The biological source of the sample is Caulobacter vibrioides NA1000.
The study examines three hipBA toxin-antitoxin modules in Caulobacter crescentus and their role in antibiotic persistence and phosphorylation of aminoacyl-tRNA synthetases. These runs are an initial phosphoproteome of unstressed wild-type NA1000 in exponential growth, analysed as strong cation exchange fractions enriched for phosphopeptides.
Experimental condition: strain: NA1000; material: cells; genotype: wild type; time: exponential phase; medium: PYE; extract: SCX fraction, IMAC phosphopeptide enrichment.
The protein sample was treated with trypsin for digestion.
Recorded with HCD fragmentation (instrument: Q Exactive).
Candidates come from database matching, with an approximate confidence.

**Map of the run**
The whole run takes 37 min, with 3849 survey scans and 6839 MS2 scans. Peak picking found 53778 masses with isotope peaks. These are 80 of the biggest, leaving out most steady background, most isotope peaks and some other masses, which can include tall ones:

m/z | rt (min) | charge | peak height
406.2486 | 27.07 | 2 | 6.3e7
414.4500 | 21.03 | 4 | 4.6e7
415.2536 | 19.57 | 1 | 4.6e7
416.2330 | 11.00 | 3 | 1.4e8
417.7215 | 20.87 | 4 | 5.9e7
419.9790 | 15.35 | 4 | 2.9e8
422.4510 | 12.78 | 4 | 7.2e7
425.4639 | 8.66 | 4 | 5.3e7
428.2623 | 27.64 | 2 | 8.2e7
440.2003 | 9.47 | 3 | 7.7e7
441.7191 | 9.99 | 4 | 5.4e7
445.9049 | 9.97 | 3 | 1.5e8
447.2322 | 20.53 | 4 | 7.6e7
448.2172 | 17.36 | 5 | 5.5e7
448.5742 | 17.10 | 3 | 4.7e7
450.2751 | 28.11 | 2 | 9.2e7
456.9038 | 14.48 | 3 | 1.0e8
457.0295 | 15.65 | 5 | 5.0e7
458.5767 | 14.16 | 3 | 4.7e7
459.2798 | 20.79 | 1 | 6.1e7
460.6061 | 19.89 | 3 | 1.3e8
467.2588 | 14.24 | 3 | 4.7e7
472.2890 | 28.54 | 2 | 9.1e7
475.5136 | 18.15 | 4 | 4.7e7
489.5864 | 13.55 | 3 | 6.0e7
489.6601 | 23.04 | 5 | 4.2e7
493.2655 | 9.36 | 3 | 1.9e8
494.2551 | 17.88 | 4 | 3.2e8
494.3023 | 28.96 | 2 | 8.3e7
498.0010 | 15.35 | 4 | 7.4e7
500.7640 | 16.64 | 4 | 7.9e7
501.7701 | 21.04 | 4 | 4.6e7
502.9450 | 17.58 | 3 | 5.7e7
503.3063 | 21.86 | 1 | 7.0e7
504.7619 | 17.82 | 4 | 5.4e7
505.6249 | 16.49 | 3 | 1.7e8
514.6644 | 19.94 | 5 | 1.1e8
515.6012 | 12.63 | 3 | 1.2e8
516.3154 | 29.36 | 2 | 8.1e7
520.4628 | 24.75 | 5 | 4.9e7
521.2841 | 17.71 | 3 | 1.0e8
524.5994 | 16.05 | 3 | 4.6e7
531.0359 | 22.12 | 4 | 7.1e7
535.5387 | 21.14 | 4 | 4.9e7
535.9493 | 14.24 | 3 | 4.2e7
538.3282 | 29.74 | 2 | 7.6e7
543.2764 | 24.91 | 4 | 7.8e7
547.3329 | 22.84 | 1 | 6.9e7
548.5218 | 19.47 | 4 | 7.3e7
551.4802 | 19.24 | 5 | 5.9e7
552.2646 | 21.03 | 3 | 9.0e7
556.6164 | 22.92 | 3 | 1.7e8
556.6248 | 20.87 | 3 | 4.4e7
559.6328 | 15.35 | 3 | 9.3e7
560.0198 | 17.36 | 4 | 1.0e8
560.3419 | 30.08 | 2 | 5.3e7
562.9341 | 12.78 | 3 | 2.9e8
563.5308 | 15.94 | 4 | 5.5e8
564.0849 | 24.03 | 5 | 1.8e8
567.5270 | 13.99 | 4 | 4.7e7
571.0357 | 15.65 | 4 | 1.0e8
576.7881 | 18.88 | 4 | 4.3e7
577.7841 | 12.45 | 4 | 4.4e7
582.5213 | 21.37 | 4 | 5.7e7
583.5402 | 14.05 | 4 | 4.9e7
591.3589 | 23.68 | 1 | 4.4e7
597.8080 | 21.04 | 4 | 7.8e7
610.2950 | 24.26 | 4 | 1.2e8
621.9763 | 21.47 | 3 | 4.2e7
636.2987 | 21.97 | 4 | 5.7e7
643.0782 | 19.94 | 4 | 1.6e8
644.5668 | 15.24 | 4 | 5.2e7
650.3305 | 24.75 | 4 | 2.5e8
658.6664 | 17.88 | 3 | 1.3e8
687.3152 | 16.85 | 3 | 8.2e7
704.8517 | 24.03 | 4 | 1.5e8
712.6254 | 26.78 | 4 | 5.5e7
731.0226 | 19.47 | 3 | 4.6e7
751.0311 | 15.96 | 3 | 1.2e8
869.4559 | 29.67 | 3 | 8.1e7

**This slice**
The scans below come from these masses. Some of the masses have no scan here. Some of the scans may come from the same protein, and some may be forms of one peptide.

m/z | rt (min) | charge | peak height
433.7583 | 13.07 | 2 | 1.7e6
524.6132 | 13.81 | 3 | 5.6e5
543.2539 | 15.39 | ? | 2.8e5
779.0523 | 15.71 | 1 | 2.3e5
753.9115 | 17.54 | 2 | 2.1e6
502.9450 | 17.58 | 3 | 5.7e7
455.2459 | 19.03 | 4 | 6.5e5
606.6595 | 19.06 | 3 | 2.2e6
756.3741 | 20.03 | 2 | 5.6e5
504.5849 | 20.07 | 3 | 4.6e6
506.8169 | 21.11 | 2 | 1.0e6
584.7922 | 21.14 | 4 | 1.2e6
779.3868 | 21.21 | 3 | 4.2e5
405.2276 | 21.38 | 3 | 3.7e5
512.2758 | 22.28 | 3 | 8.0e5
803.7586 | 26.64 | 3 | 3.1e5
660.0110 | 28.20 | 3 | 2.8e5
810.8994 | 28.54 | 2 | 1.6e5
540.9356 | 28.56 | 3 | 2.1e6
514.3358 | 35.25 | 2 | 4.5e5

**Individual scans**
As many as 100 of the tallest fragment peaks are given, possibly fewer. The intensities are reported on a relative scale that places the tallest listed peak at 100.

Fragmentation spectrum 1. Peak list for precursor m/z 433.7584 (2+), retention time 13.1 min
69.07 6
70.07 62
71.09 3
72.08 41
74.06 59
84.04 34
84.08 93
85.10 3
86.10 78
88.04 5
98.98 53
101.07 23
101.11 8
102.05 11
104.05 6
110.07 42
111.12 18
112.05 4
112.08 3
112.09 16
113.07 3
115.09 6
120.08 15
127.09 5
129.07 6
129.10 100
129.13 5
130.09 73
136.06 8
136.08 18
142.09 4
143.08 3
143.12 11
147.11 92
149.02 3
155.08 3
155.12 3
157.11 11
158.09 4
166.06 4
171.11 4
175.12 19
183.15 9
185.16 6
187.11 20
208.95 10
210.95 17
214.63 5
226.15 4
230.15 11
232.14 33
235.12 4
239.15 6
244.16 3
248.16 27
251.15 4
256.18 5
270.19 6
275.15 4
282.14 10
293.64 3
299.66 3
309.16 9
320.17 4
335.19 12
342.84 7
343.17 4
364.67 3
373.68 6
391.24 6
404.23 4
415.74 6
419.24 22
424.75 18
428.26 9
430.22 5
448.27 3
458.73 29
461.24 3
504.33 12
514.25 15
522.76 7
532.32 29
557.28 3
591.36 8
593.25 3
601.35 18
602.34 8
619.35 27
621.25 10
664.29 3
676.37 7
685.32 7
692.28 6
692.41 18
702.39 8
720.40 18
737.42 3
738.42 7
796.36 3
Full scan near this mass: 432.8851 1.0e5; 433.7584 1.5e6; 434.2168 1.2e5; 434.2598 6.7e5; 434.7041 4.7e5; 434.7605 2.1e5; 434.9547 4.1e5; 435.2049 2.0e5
Matches:
* RYVLSTK - confident
Source protein: Uncharacterized protein (CCNA_00398, A0A0H3C6R0)
Assigned peaks: 72.08 immonium V, 74.06 immonium T, 84.08 immonium K-NH3, 86.10 immonium L/I, 101.11 immonium K, 112.09 immonium R-NH3, 129.10 y1-H2O, 130.09 y1-NH3, 136.08 immonium Y, 147.11 y1, 230.15 y2-H2O, 248.16 y2, 320.17 b2, 335.19 y3, 391.24 a3, 419.24 b3, 424.75 parent-H2O 2+, 448.27 y4, 504.33 a4, 532.32 b4, 591.36 a5, 601.35 b5-H2O, 619.35 b5, 692.41 a6, 702.39 b6-H2O, 720.40 b6

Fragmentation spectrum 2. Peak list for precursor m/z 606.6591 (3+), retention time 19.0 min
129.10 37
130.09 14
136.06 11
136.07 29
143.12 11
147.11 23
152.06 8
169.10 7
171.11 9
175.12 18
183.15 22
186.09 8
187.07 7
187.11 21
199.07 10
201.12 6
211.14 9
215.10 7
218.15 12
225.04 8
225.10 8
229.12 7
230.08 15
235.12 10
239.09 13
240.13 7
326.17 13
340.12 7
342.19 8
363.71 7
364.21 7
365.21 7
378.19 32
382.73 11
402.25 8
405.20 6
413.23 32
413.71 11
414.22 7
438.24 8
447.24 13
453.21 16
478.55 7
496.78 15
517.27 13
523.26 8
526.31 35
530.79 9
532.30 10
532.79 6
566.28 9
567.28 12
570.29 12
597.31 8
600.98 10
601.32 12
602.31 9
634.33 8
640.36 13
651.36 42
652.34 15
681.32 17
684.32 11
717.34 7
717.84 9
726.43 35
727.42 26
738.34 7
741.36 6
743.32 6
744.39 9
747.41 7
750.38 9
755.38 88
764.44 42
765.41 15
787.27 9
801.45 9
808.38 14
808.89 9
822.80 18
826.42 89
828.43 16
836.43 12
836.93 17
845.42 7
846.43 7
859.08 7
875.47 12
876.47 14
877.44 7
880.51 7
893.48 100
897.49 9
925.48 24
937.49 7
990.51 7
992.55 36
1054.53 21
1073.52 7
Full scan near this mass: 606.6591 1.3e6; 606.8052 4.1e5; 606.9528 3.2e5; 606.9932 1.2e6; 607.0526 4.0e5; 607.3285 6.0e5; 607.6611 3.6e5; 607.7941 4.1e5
Matches:
* RGQALNDAVEIYRGQK - confident
Source protein: Prolyl endopeptidase family (CCNA_03801, A0A0H3CCK4)
Assigned peaks: 129.10 y1-H2O, 130.09 y1-NH3, 136.07 immonium Y, 143.12 int AV-CO, 147.11 y1, 171.11 int AV, 186.09 int GQ, 187.07 int DA, 201.12 int VE-CO, 229.12 int VE, 230.08 int ND, 342.19 b3, 378.19 b7 2+, 382.73 y6 2+, 405.20 b8-NH3 2+, 413.23 b4, 413.71 b8 2+, 438.24 y7-H2O 2+, 447.24 y7 2+, 496.78 y8 2+, 526.31 b5, 532.30 y9 2+, 600.98 parent-NH3 3+, 601.32 parent-NH3 3+ isotope, 634.33 y5-NH3, 640.36 b6, 651.36 y5, 747.41 y6-NH3, 755.38 b7, 764.44 y6, 826.42 b8, 836.43 b15 2+, 836.93 b15 2+ isotope, 875.47 y7-H2O, 893.48 y7, 897.49 a9, 925.48 b9, 992.55 y8, 1054.53 b10
Probable second peptide in the scan: HSDIIDQKTEEHYTPLNNIR (4+), giving 175.12 y1, 225.10 b2, 340.12 b3, 402.25 y3, 453.21 b4, 681.32 b6, 726.43 y6

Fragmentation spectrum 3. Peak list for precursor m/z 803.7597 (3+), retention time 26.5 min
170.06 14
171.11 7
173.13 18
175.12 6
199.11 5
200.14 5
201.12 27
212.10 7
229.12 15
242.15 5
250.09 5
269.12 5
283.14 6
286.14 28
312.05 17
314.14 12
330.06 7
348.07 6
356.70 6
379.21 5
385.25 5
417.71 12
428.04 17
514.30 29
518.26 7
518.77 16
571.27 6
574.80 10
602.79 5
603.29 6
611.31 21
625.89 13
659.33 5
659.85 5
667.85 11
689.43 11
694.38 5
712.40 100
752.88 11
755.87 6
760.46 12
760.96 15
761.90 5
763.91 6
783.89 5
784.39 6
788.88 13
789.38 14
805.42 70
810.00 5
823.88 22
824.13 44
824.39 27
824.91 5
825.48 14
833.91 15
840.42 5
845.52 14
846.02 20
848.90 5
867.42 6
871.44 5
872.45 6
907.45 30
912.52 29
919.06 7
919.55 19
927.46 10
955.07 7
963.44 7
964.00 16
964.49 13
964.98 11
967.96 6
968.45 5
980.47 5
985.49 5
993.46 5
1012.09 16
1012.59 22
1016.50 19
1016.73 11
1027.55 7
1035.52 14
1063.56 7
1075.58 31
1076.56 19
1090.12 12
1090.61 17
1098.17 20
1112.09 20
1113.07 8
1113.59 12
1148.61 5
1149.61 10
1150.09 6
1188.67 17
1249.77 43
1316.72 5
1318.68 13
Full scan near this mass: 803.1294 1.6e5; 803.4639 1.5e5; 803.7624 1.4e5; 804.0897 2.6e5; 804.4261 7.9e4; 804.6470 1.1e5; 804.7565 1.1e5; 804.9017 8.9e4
Matches:
* WPAERPDQIQLYSLPTPNGVK - confident
Source protein: Glutathione S-transferase (CCNA_01376, A0A0H3C976)
Assigned peaks: 269.12 int PNG, 356.70 y7 2+, 514.30 y5, 602.79 b10-NH3 2+, 603.29 b10-NH3 2+ isotope, 611.31 b10 2+, 659.33 b11-NH3 2+, 667.85 b11 2+, 694.38 y7-H2O, 712.40 y7, 783.89 b13-H2O 2+, 784.39 b13-H2O 2+ isotope, 825.48 y8, 840.42 b14-H2O 2+, 912.52 y9, 963.44 b8-NH3, 980.47 b8, 1063.56 y19 2+, 1075.58 y10, 1112.09 y20 2+, 1188.67 y11, 1316.72 y12

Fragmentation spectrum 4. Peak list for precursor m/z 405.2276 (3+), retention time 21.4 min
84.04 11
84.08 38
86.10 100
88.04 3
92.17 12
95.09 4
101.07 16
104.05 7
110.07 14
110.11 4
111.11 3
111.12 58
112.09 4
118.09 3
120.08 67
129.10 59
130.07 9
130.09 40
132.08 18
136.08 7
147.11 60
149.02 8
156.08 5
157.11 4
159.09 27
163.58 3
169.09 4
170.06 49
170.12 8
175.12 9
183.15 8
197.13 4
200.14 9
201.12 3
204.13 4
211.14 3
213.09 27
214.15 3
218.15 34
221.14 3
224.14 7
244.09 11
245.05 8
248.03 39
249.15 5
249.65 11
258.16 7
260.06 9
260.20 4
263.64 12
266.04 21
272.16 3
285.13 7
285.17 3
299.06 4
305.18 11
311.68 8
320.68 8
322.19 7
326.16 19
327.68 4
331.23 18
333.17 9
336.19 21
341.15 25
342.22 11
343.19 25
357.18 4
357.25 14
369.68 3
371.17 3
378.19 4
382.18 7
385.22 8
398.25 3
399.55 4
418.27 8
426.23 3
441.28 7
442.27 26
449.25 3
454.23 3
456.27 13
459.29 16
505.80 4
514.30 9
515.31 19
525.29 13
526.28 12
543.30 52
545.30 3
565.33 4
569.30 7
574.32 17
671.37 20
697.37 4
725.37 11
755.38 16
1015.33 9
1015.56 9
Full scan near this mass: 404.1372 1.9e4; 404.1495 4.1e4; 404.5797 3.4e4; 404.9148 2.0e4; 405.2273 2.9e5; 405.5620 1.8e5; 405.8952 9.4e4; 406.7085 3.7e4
Matches:
* WRLSPDQLAK - confident
Source protein: tRNA/rRNA methyltransferase (CCNA_01691, A0A0H3C8K3)
Assigned peaks: 84.04 immonium Q-NH3, 84.08 immonium K-NH3, 86.10 immonium L/I, 88.04 immonium D, 101.07 immonium Q, 112.09 immonium R-NH3, 129.10 y1-H2O, 130.09 y1-NH3, 147.11 y1, 159.09 immonium W, 163.58 b2-NH3 2+, 200.14 y2-H2O, 201.12 y2-NH3, 213.09 int PD, 218.15 y2, 244.09 int DQ, 263.64 b4-NH3 2+, 272.16 b4 2+, 311.68 b5-H2O 2+, 320.68 b5 2+, 326.16 b2-NH3, 327.68 y6-NH3 2+, 331.23 y3, 336.19 y6 2+, 341.15 int PDQ, 343.19 b2, 357.18 int DQL, 369.68 b6-NH3 2+, 378.19 b6 2+, 399.55 parent-NH3 3+, 441.28 y4-H2O, 442.27 y4-NH3, 454.23 int PDQL, 456.27 b3, 459.29 y4, 514.30 y9 2+, 515.31 a4, 525.29 b4-H2O, 526.28 b4-NH3, 543.30 b4, 574.32 y5, 671.37 y6, 755.38 b6

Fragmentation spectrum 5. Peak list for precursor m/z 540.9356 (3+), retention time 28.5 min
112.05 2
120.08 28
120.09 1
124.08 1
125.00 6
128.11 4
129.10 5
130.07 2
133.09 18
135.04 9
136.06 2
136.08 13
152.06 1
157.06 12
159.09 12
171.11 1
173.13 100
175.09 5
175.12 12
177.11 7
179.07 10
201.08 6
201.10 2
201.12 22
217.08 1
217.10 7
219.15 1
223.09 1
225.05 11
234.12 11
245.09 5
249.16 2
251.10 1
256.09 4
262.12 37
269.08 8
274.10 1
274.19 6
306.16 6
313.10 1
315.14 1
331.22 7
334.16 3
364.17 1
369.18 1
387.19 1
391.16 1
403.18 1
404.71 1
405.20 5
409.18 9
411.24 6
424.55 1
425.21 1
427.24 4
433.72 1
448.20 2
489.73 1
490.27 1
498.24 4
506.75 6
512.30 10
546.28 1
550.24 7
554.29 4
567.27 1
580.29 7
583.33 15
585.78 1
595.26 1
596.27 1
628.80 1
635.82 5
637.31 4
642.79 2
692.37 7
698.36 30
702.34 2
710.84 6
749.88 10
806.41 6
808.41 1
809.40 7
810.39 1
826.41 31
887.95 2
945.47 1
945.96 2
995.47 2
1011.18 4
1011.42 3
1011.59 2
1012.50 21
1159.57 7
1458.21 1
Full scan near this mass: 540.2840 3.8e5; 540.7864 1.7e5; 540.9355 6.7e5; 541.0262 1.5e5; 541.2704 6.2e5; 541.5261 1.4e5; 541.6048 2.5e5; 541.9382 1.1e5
Matches:
* TVFNFWQDATHVR - confident
Source protein: Prolyl endopeptidase family (CCNA_03801, A0A0H3CCK4)
Assigned peaks: 120.08 immonium F, 159.09 immonium W, 173.13 a2, 175.12 y1, 201.12 b2, 234.12 int FN-CO, 262.12 int FN, 274.19 y2, 306.16 int FW-CO, 315.14 int WQ, 334.16 int FW, 404.71 y7-H2O 2+, 405.20 y7-NH3 2+, 409.18 int FNF, 411.24 y3, 425.21 y10 3+, 448.20 int NFW, 498.24 y8-NH3 2+, 506.75 y8 2+, 512.30 y4, 580.29 y9 2+, 583.33 y5, 595.26 int FNFW, 628.80 y10-NH3 2+, 637.31 y10 2+, 698.36 y6, 710.84 y11 2+, 808.41 y7-H2O, 809.40 y7-NH3, 826.41 y7, 995.47 y8-NH3, 1012.50 y8, 1159.57 y9

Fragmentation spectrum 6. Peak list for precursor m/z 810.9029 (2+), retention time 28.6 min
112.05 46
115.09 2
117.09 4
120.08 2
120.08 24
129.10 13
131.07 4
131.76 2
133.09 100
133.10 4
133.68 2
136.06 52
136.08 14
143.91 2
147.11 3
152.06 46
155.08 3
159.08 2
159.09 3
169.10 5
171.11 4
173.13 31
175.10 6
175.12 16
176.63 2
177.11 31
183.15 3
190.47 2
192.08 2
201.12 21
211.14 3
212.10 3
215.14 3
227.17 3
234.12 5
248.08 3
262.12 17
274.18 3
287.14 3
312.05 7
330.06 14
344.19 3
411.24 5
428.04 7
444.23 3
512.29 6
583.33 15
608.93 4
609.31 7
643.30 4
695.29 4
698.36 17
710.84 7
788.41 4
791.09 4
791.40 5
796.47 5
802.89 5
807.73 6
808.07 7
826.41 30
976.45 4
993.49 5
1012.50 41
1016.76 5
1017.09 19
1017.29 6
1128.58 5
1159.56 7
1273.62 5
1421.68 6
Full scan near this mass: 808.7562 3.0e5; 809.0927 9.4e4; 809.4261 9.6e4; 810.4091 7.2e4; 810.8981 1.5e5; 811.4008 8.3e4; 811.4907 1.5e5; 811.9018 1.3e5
Same neutral mass as scan 5, at another charge and at about the same time. Recurring here: scan 5's y3, y4, y5, y6, y7, y8, y9 and y11 2+.
Matches:
* TVFNFWQDATHVR - confident
Source protein: Prolyl endopeptidase family (CCNA_03801, A0A0H3CCK4)
Assigned peaks: 120.08 immonium F, 159.09 immonium W, 173.13 a2, 175.12 y1, 201.12 b2, 274.18 y2, 411.24 y3, 444.23 b4-H2O, 512.29 y4, 583.33 y5, 609.31 b5, 698.36 y6, 710.84 y11 2+, 826.41 y7, 1012.50 y8, 1159.56 y9, 1273.62 y10

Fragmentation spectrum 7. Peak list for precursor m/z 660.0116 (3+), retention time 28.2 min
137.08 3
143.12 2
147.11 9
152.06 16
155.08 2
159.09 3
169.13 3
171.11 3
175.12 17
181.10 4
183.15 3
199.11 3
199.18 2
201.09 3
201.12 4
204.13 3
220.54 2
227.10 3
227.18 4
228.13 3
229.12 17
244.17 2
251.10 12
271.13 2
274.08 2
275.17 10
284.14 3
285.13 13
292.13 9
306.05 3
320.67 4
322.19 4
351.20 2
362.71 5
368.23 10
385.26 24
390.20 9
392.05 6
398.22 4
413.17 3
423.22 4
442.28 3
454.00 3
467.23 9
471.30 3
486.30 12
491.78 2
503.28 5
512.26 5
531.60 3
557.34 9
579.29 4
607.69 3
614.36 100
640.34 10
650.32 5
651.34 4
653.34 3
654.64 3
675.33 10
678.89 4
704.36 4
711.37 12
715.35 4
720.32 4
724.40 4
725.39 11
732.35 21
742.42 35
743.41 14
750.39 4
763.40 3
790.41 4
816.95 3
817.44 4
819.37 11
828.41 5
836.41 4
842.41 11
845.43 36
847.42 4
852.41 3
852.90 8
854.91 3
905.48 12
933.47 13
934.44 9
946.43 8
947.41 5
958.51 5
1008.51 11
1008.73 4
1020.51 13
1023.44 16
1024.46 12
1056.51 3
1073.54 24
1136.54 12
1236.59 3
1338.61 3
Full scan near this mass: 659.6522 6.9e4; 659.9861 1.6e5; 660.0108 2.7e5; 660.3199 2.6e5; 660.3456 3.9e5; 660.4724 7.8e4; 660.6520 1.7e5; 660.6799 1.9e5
Matches:
* FHLNYGLLDYQGATPLR - confident
Source protein: Uncharacterized protein CC_0911 (CC_0911, P33976)
Assigned peaks: 143.12 int GL-CO, 171.11 int GL, 175.12 y1, 181.10 int TP-H2O, 199.11 int TP, 199.18 int LL-CO, 201.12 int LD-CO, 227.18 int LL, 228.13 int LN, 229.12 int LD, 285.13 b2, 292.13 int YQ, 362.71 y7-H2O 2+, 368.23 y3-NH3, 385.26 y3, 398.22 b3, 423.22 b7 2+, 486.30 y4, 512.26 b4, 557.34 y5, 614.36 y6, 675.33 b5, 724.40 y7-H2O, 725.39 y7-NH3, 732.35 b6, 742.42 y7, 828.41 b7-NH3, 845.43 b7, 905.48 y8, 958.51 b8, 1020.51 y9, 1056.51 b9-NH3, 1073.54 b9, 1236.59 b10

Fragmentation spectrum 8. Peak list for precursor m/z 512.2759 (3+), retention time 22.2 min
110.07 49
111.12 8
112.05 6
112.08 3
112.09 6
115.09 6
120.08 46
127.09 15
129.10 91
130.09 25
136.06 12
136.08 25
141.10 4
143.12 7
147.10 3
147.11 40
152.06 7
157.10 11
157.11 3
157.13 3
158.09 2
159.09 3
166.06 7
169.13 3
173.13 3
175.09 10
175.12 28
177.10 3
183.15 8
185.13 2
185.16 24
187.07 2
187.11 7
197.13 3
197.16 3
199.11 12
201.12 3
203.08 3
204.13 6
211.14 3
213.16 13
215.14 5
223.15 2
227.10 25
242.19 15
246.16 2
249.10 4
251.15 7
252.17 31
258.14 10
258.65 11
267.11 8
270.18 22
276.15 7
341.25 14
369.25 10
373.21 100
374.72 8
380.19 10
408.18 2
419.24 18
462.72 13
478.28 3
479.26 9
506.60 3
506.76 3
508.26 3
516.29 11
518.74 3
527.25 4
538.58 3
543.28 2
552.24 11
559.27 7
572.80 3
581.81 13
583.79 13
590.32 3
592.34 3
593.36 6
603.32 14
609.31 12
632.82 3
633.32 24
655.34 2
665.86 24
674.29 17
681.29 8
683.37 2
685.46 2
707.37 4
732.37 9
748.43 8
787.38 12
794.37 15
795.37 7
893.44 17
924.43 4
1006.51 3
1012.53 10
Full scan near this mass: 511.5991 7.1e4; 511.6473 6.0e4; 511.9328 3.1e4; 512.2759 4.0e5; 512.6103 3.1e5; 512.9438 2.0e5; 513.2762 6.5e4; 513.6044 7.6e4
Matches:
* [Formyl]-KIVIEHLDADPEK - leaning
* K[Formyl]IVIEHLDADPEK - doubtful
Source protein: Acyl carrier protein (acpP, B8GVP4)
Assigned peaks (best match): 110.07 immonium H, 129.10 a1, 130.09 y1-NH3, 147.11 y1, 157.10 b1, 185.13 b3 2+, 185.16 int IV-CO, 187.07 int DA, 187.11 y3 2+, 199.11 int PE-CO, 213.16 int IV, 223.15 int HL-CO, 227.10 int PE, 242.19 a2, 249.10 int EH-H2O, 251.15 int HL, 252.17 b2-H2O, 258.14 y2-H2O, 267.11 int EH, 270.18 b2, 276.15 y2, 341.25 a3, 369.25 b3, 373.21 y3, 374.72 b6 2+, 380.19 int IEH, 462.72 y8 2+, 479.26 int VIEH, 506.60 parent-NH3 3+, 527.25 y9 2+, 559.27 y5, 572.80 b10-H2O 2+, 581.81 b10 2+, 583.79 y10 2+, 593.36 b5-H2O, 633.32 y11 2+, 674.29 y6, 748.43 b6, 787.38 y7, 924.43 y8

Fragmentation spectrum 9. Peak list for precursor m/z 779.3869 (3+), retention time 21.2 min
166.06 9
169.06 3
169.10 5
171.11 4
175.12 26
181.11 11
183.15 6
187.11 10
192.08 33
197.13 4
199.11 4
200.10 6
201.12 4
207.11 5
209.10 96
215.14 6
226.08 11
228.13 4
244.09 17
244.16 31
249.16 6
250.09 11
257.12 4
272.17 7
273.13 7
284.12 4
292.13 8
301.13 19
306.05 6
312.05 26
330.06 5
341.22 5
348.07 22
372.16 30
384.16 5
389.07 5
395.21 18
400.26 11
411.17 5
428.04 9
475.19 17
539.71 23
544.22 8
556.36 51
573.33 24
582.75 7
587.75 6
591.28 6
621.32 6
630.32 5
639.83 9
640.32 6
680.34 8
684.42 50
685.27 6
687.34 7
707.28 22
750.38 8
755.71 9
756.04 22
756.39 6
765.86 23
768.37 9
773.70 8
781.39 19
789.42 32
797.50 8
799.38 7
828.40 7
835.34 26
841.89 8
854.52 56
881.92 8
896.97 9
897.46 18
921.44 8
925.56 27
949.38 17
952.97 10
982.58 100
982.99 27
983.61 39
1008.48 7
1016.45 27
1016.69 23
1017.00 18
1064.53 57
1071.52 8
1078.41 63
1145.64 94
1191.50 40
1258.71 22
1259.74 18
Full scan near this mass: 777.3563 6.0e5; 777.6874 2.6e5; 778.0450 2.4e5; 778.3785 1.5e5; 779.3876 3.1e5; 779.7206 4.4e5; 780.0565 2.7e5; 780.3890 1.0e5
Matches:
* AHYGDYQNEIYGAGLQGVRPK - confident
Source protein: Lactate 2-monooxygenase (CCNA_01462, A0A0H3C9F1)
Assigned peaks: 171.11 int GL, 181.11 a2, 209.10 b2, 226.08 int NE-H2O, 244.09 int NE, 244.16 y2, 273.13 int HY-CO, 292.13 int YQ, 301.13 int HY, 372.16 b3, 400.26 y3, 411.17 b4-H2O, 475.19 b8 2+, 539.71 b9 2+, 544.22 b5, 556.36 y5, 573.33 y11 2+, 587.75 b10-NH3 2+, 684.42 y6, 707.28 b6, 773.70 parent-NH3 3+, 797.50 y7, 835.34 b7, 854.52 y8, 896.97 y16 2+, 925.56 y9, 949.38 b8, 982.58 y10, 982.99 y18 2+, 1064.53 y19 2+, 1078.41 b9, 1145.64 y11, 1191.50 b10, 1258.71 y12

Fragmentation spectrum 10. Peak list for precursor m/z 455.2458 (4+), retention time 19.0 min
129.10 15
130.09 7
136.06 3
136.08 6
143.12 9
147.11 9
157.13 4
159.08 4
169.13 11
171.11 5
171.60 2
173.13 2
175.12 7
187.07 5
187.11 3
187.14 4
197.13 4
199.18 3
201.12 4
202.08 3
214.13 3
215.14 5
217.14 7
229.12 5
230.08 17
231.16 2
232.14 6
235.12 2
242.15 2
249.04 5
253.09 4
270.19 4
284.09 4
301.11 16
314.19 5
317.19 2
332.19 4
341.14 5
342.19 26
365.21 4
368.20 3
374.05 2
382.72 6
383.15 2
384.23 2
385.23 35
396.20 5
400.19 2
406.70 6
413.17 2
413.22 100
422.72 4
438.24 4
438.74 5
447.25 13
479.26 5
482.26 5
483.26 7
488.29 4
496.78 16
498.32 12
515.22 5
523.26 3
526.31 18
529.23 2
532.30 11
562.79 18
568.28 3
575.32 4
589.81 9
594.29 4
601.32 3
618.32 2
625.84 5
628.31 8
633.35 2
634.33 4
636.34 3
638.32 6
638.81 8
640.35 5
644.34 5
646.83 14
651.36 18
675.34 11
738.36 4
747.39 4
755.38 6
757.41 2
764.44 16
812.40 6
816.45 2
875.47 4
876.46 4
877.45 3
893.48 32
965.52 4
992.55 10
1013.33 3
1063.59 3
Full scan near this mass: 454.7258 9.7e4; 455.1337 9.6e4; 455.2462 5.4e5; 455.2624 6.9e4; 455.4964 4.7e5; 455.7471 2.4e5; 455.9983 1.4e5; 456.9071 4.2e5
The same neutral mass as scan 2, in a different charge state and at about the same time. The peaks in common include scan 2's y5, y6, y6 2+, y7, y7 2+, y8, y8 2+ and y9 2+.
Matches:
* RGQALNDAVEIYRGQK - confident
Source protein: Prolyl endopeptidase family (CCNA_03801, A0A0H3CCK4)
Assigned peaks: 129.10 y1-H2O, 130.09 y1-NH3, 136.08 immonium Y, 143.12 int AV-CO, 147.11 y1, 159.08 int DA-CO, 171.11 int AV, 171.60 b3 2+, 187.07 int DA, 201.12 int VE-CO, 202.08 int ND-CO, 214.13 b2, 229.12 int VE, 230.08 int ND, 301.11 int NDA, 314.19 a3, 332.19 y3, 342.19 b3, 382.72 y6 2+, 385.23 a4, 396.20 b4-NH3, 413.22 b4, 438.24 y7-H2O 2+, 447.25 y7 2+, 488.29 y4, 496.78 y8 2+, 498.32 a5, 526.31 b5, 532.30 y9 2+, 589.81 y10 2+, 634.33 y5-NH3, 638.32 y11-NH3 2+, 638.81 y11-NH3 2+ isotope, 640.35 b6, 646.83 y11 2+, 651.36 y5, 738.36 b7-NH3, 755.38 b7, 764.44 y6, 875.47 y7-H2O, 876.46 y7-NH3, 893.48 y7, 992.55 y8, 1063.59 y9

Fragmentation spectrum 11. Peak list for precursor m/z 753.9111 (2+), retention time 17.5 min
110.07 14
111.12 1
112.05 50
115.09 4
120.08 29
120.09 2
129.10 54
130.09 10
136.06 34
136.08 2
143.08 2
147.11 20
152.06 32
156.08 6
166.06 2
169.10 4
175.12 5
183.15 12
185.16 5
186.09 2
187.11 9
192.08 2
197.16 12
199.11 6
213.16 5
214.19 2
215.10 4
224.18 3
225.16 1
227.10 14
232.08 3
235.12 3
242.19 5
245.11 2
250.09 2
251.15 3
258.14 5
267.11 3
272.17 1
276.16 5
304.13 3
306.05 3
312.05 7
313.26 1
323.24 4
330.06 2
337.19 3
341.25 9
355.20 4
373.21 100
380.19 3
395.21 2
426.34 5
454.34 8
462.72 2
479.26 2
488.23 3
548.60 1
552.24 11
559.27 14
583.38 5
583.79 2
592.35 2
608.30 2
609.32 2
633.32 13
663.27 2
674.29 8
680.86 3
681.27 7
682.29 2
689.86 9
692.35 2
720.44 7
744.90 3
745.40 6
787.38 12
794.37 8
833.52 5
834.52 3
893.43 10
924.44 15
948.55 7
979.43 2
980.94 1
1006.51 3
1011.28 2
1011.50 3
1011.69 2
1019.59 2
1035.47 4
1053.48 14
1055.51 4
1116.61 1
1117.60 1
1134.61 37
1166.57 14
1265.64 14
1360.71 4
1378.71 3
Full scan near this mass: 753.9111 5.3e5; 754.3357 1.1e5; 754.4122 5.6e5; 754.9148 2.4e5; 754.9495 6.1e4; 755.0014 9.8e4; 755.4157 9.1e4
Matches:
* KIVIEHLDADPEK - confident
Source protein: Acyl carrier protein (acpP, B8GVP4)
Assigned peaks: 110.07 immonium H, 129.10 y1-H2O, 130.09 y1-NH3, 147.11 y1, 185.16 int IV-CO, 199.11 int PE-CO, 213.16 int IV, 214.19 a2, 224.18 b2-H2O, 225.16 b2-NH3, 227.10 int PE, 242.19 b2, 251.15 int HL, 258.14 y2-H2O, 267.11 int EH, 276.16 y2, 313.26 a3, 323.24 b3-H2O, 341.25 b3, 355.20 y3-H2O, 373.21 y3, 380.19 int IEH, 426.34 a4, 454.34 b4, 462.72 y8 2+, 479.26 int VIEH, 488.23 y4, 559.27 y5, 583.38 b5, 583.79 y10 2+, 633.32 y11 2+, 674.29 y6, 680.86 b12 2+, 689.86 y12 2+, 720.44 b6, 744.90 parent-H2O 2+, 745.40 parent-NH3 2+, 787.38 y7, 833.52 b7, 924.44 y8, 948.55 b8, 1019.59 b9, 1035.47 y9-H2O, 1053.48 y9, 1116.61 b10-H2O, 1117.60 b10-H2O isotope, 1134.61 b10, 1166.57 y10, 1265.64 y11, 1360.71 b12, 1378.71 y12

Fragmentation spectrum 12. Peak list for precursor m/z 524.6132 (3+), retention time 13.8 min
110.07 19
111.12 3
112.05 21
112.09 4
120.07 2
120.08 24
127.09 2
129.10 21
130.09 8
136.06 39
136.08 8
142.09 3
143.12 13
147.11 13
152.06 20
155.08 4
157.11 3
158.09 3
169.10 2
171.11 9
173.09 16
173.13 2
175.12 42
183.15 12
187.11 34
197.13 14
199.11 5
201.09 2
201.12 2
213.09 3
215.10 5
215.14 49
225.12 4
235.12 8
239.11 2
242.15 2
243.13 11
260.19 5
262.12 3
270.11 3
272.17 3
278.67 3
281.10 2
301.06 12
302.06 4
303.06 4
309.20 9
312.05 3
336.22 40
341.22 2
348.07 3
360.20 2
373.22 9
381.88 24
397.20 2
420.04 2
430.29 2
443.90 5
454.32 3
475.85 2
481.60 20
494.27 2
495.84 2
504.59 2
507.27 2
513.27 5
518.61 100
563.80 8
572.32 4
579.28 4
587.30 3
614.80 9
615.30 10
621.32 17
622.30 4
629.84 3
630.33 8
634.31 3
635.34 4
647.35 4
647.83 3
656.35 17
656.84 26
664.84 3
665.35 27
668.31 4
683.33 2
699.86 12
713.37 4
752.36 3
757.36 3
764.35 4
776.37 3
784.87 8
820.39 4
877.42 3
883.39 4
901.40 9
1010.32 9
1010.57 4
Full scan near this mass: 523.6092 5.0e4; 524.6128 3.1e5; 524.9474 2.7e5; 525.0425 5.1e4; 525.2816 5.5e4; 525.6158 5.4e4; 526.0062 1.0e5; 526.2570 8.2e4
Matches:
* ELADNSRDGALVRR - confident
Source protein: PAS-containing EAL phosphodiesterase (CCNA_01140, A0A0H3C782)
Assigned peaks: 112.09 immonium R-NH3, 157.11 y1-H2O, 158.09 y1-NH3, 175.12 y1, 215.14 a2, 225.12 b2-H2O, 242.15 int GAL, 243.13 b2, 336.22 y6 2+, 341.22 int GALV, 430.29 y3, 443.90 y12 3+, 481.60 y13 3+, 518.61 parent-H2O 3+, 563.80 y10-NH3 2+, 572.32 y10 2+, 629.84 y11 2+, 656.35 y12-H2O 2+, 656.84 y12-NH3 2+, 665.35 y12 2+, 713.37 y13-NH3 2+, 883.39 b8-H2O, 901.40 b8

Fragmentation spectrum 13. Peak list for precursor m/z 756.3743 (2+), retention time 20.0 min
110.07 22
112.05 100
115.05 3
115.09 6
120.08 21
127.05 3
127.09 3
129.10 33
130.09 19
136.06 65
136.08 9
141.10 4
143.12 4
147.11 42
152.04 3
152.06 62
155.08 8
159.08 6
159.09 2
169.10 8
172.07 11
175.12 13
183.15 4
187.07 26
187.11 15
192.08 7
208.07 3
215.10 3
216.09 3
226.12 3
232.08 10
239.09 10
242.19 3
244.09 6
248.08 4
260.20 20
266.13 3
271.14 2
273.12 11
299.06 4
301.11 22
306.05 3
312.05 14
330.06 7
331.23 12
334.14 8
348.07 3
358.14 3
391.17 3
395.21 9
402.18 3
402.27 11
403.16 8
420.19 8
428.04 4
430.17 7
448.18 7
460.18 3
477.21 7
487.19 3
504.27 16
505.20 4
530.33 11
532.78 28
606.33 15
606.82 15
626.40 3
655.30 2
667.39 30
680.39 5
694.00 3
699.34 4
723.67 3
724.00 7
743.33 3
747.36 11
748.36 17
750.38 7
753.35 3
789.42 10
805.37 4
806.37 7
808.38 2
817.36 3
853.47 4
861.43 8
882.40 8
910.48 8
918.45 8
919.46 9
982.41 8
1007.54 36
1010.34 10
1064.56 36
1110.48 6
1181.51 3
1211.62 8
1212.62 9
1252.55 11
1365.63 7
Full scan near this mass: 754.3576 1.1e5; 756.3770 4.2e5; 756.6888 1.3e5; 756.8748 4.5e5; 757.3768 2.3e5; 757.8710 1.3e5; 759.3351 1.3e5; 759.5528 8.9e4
Matches:
* GGGEFGPGWHQAALK - confident
Source protein: Prolyl endopeptidase family (CCNA_03801, A0A0H3CCK4)
Assigned peaks: 110.07 immonium H, 115.05 b2, 120.08 immonium F, 129.10 y1-H2O, 130.09 y1-NH3, 147.11 y1, 159.09 immonium W, 172.07 b3, 242.19 y2-H2O, 244.09 int GGE, 260.20 y2, 271.14 int QAA, 273.12 a4, 301.11 b4, 331.23 y3, 334.14 int GEF, 402.27 y4, 420.19 a5, 430.17 b5-H2O, 448.18 b5, 477.21 a6, 487.19 b6-H2O, 504.27 y9 2+, 505.20 b6, 530.33 y5, 532.78 y10 2+, 667.39 y6, 747.36 parent-H2O 2+, 853.47 y7, 910.48 y8, 982.41 b10, 1007.54 y9, 1064.56 y10, 1110.48 b11, 1181.51 b12, 1252.55 b13, 1365.63 b14

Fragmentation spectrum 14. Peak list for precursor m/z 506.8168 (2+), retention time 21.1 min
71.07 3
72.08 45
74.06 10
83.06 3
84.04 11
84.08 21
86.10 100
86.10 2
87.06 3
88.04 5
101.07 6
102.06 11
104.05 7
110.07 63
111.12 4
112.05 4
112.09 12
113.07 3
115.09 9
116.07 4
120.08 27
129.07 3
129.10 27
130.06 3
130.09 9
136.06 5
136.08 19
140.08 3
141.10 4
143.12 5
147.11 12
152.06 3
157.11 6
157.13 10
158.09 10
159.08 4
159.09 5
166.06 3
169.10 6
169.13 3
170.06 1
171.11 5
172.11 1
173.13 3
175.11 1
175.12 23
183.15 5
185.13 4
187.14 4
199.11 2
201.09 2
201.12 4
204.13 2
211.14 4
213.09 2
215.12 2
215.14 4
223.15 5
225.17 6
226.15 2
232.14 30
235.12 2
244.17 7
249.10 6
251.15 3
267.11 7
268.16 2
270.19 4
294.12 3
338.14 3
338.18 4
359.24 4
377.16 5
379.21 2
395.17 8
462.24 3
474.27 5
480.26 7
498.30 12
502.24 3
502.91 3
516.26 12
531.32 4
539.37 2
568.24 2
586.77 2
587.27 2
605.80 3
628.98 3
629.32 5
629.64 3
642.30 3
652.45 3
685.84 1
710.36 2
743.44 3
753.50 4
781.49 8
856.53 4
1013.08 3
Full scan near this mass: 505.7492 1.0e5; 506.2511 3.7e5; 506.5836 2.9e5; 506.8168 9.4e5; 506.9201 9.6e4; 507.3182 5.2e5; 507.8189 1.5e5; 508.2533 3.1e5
Matches:
* RLLGVLEGR - confident
Source protein: Glutathione S-transferase (CCNA_01376, A0A0H3C976)
Assigned peaks: 72.08 immonium V, 84.04 immonium E-H2O, 86.10 immonium L/I, 102.06 immonium E, 112.09 immonium R-NH3, 157.11 y1-H2O, 158.09 y1-NH3, 175.12 y1, 215.12 y2-NH3, 232.14 y2, 270.19 b2, 474.27 y4, 498.30 parent-NH3 2+, 539.37 b5, 652.45 b6, 743.44 y7, 753.50 a7, 781.49 b7, 856.53 y8

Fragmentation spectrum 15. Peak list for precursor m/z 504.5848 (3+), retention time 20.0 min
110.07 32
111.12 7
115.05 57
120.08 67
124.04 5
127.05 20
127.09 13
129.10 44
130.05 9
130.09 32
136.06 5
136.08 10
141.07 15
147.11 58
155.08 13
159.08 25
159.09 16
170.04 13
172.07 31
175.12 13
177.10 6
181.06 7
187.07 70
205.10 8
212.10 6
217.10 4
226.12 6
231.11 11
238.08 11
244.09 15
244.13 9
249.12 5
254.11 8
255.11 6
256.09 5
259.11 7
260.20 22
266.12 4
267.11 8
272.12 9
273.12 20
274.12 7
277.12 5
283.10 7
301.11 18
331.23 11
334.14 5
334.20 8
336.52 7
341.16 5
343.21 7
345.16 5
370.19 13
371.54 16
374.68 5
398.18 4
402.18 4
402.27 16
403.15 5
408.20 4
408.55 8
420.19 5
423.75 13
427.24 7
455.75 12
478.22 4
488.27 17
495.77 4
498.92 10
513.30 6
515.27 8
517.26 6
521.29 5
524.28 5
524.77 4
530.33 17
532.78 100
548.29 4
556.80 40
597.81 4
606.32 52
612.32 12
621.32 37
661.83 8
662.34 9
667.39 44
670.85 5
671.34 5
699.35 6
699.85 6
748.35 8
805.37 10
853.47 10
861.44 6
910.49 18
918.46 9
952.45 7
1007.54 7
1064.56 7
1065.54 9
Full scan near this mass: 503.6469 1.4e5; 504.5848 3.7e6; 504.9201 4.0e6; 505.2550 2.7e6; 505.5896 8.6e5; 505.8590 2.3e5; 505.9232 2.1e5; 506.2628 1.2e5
The same neutral mass as scan 13, in a different charge state and at about the same time. The peaks in common include that scan's y4, y5, y6, y7, y8, y9, y10 and y10 2+.
Matches:
* GGGEFGPGWHQAALK - confident
Source protein: Prolyl endopeptidase family (CCNA_03801, A0A0H3CCK4)
Assigned peaks: 110.07 immonium H, 115.05 b2, 120.08 immonium F, 127.09 int GP-CO, 129.10 y1-H2O, 130.09 y1-NH3, 147.11 y1, 155.08 int GP, 159.08 int GE-CO, 159.09 immonium W, 172.07 b3, 177.10 int FG-CO, 187.07 int GE, 205.10 int FG, 212.10 int GPG, 244.09 int GGE, 249.12 int EF-CO, 259.11 int EF-H2O, 260.20 y2, 266.12 int HQ, 273.12 a4, 277.12 int EF, 283.10 b4-H2O, 301.11 b4, 331.23 y3, 334.14 int GEF, 334.20 y6 2+, 341.16 int PGW, 398.18 int GPGW, 402.27 y4, 408.20 int HQAA, 427.24 y7 2+, 455.75 y8 2+, 478.22 int PGWH, 513.30 y5-NH3, 524.28 y10-NH3 2+, 530.33 y5, 532.78 y10 2+, 597.81 y11-NH3 2+, 606.32 y11 2+, 661.83 y12-H2O 2+, 662.34 y12-H2O 2+ isotope, 667.39 y6, 699.35 y13 2+, 699.85 y13 2+ isotope, 853.47 y7, 910.49 y8, 1007.54 y9, 1064.56 y10

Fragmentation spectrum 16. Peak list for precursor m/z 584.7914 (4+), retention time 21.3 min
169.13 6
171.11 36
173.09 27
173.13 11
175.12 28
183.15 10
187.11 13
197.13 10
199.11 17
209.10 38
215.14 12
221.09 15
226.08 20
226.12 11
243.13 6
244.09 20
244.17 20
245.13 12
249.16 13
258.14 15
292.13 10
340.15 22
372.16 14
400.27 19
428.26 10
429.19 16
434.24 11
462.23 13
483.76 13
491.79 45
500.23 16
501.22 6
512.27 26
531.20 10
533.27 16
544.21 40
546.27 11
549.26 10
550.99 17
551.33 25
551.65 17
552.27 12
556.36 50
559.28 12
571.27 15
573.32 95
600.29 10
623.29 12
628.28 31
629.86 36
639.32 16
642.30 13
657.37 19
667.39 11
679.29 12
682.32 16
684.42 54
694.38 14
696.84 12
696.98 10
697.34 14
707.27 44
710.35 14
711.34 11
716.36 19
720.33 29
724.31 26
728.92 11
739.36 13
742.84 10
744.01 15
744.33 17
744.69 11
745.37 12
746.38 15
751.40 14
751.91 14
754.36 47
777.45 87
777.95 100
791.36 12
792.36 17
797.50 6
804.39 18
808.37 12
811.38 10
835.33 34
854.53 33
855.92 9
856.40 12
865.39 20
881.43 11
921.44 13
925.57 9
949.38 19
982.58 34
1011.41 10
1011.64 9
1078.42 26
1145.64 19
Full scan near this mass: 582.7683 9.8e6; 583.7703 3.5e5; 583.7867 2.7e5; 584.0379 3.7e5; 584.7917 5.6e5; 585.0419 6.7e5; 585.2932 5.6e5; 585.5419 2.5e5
The same neutral mass as scan 9, at another charge and at about the same time. The peaks in common include scan 9's y5, y6, y7, y8, y9, y10, y11 and y11 2+.
Matches:
* AHYGDYQNEIYGAGLQGVRPK - confident
Source protein: Lactate 2-monooxygenase (CCNA_01462, A0A0H3C9F1)
Assigned peaks: 209.10 b2, 244.17 y2, 292.13 int YGA, 372.16 b3, 400.27 y3, 429.19 b4, 491.79 y10 2+, 531.20 b9-NH3 2+, 544.21 b5, 556.36 y5, 573.32 y11 2+, 629.86 y12 2+, 667.39 y6-NH3, 684.42 y6, 694.38 y13 2+, 707.27 b6, 751.40 y14 2+, 797.50 y7, 835.33 b7, 854.53 y8, 925.57 y9, 949.38 b8, 982.58 y10, 1078.42 b9, 1145.64 y11

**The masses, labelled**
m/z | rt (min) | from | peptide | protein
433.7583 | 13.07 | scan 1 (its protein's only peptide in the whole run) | RYVLSTK | Uncharacterized protein (A0A0H3C6R0) (rests on one peptide)
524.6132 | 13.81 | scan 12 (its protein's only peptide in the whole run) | ELADNSRDGALVRR | PAS-containing EAL phosphodiesterase (A0A0H3C782) (rests on one peptide)
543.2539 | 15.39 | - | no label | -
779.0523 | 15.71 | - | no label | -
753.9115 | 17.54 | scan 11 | KIVIEHLDADPEK | acpP
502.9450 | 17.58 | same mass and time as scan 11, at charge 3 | KIVIEHLDADPEK | acpP
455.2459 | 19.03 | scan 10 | RGQALNDAVEIYRGQK | Prolyl endopeptidase family (A0A0H3CCK4)
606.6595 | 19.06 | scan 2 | RGQALNDAVEIYRGQK | Prolyl endopeptidase family (A0A0H3CCK4)
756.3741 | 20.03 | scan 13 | GGGEFGPGWHQAALK | Prolyl endopeptidase family (A0A0H3CCK4)
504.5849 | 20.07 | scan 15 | GGGEFGPGWHQAALK | Prolyl endopeptidase family (A0A0H3CCK4)
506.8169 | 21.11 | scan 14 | RLLGVLEGR | Glutathione S-transferase (A0A0H3C976)
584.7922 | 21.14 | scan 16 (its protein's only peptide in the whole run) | AHYGDYQNEIYGAGLQGVRPK | Lactate 2-monooxygenase (A0A0H3C9F1) (rests on one peptide)
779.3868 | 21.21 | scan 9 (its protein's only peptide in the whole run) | AHYGDYQNEIYGAGLQGVRPK | Lactate 2-monooxygenase (A0A0H3C9F1) (rests on one peptide)
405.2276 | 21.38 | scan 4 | WRLSPDQLAK | tRNA/rRNA methyltransferase (A0A0H3C8K3)
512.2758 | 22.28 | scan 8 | [Formyl]-KIVIEHLDADPEK (site uncertain) | acpP
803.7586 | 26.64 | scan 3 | WPAERPDQIQLYSLPTPNGVK | Glutathione S-transferase (A0A0H3C976)
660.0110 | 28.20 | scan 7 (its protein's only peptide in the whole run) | FHLNYGLLDYQGATPLR | CC_0911 (rests on one peptide)
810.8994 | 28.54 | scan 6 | TVFNFWQDATHVR | Prolyl endopeptidase family (A0A0H3CCK4)
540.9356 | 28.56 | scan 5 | TVFNFWQDATHVR | Prolyl endopeptidase family (A0A0H3CCK4)
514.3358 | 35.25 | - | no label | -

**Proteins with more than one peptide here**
- Scans 2, 5, 6, 10, 13 and 15: 3 peptides of Prolyl endopeptidase family (CCNA_03801, A0A0H3CCK4). These scans cover residues 132-144, 268-283 and 563-577 of its 753 residues.
- Scans 3 and 14: 2 peptides of Glutathione S-transferase (CCNA_01376, A0A0H3C976). These scans cover residues 13-33 and 159-167 of its 234 residues.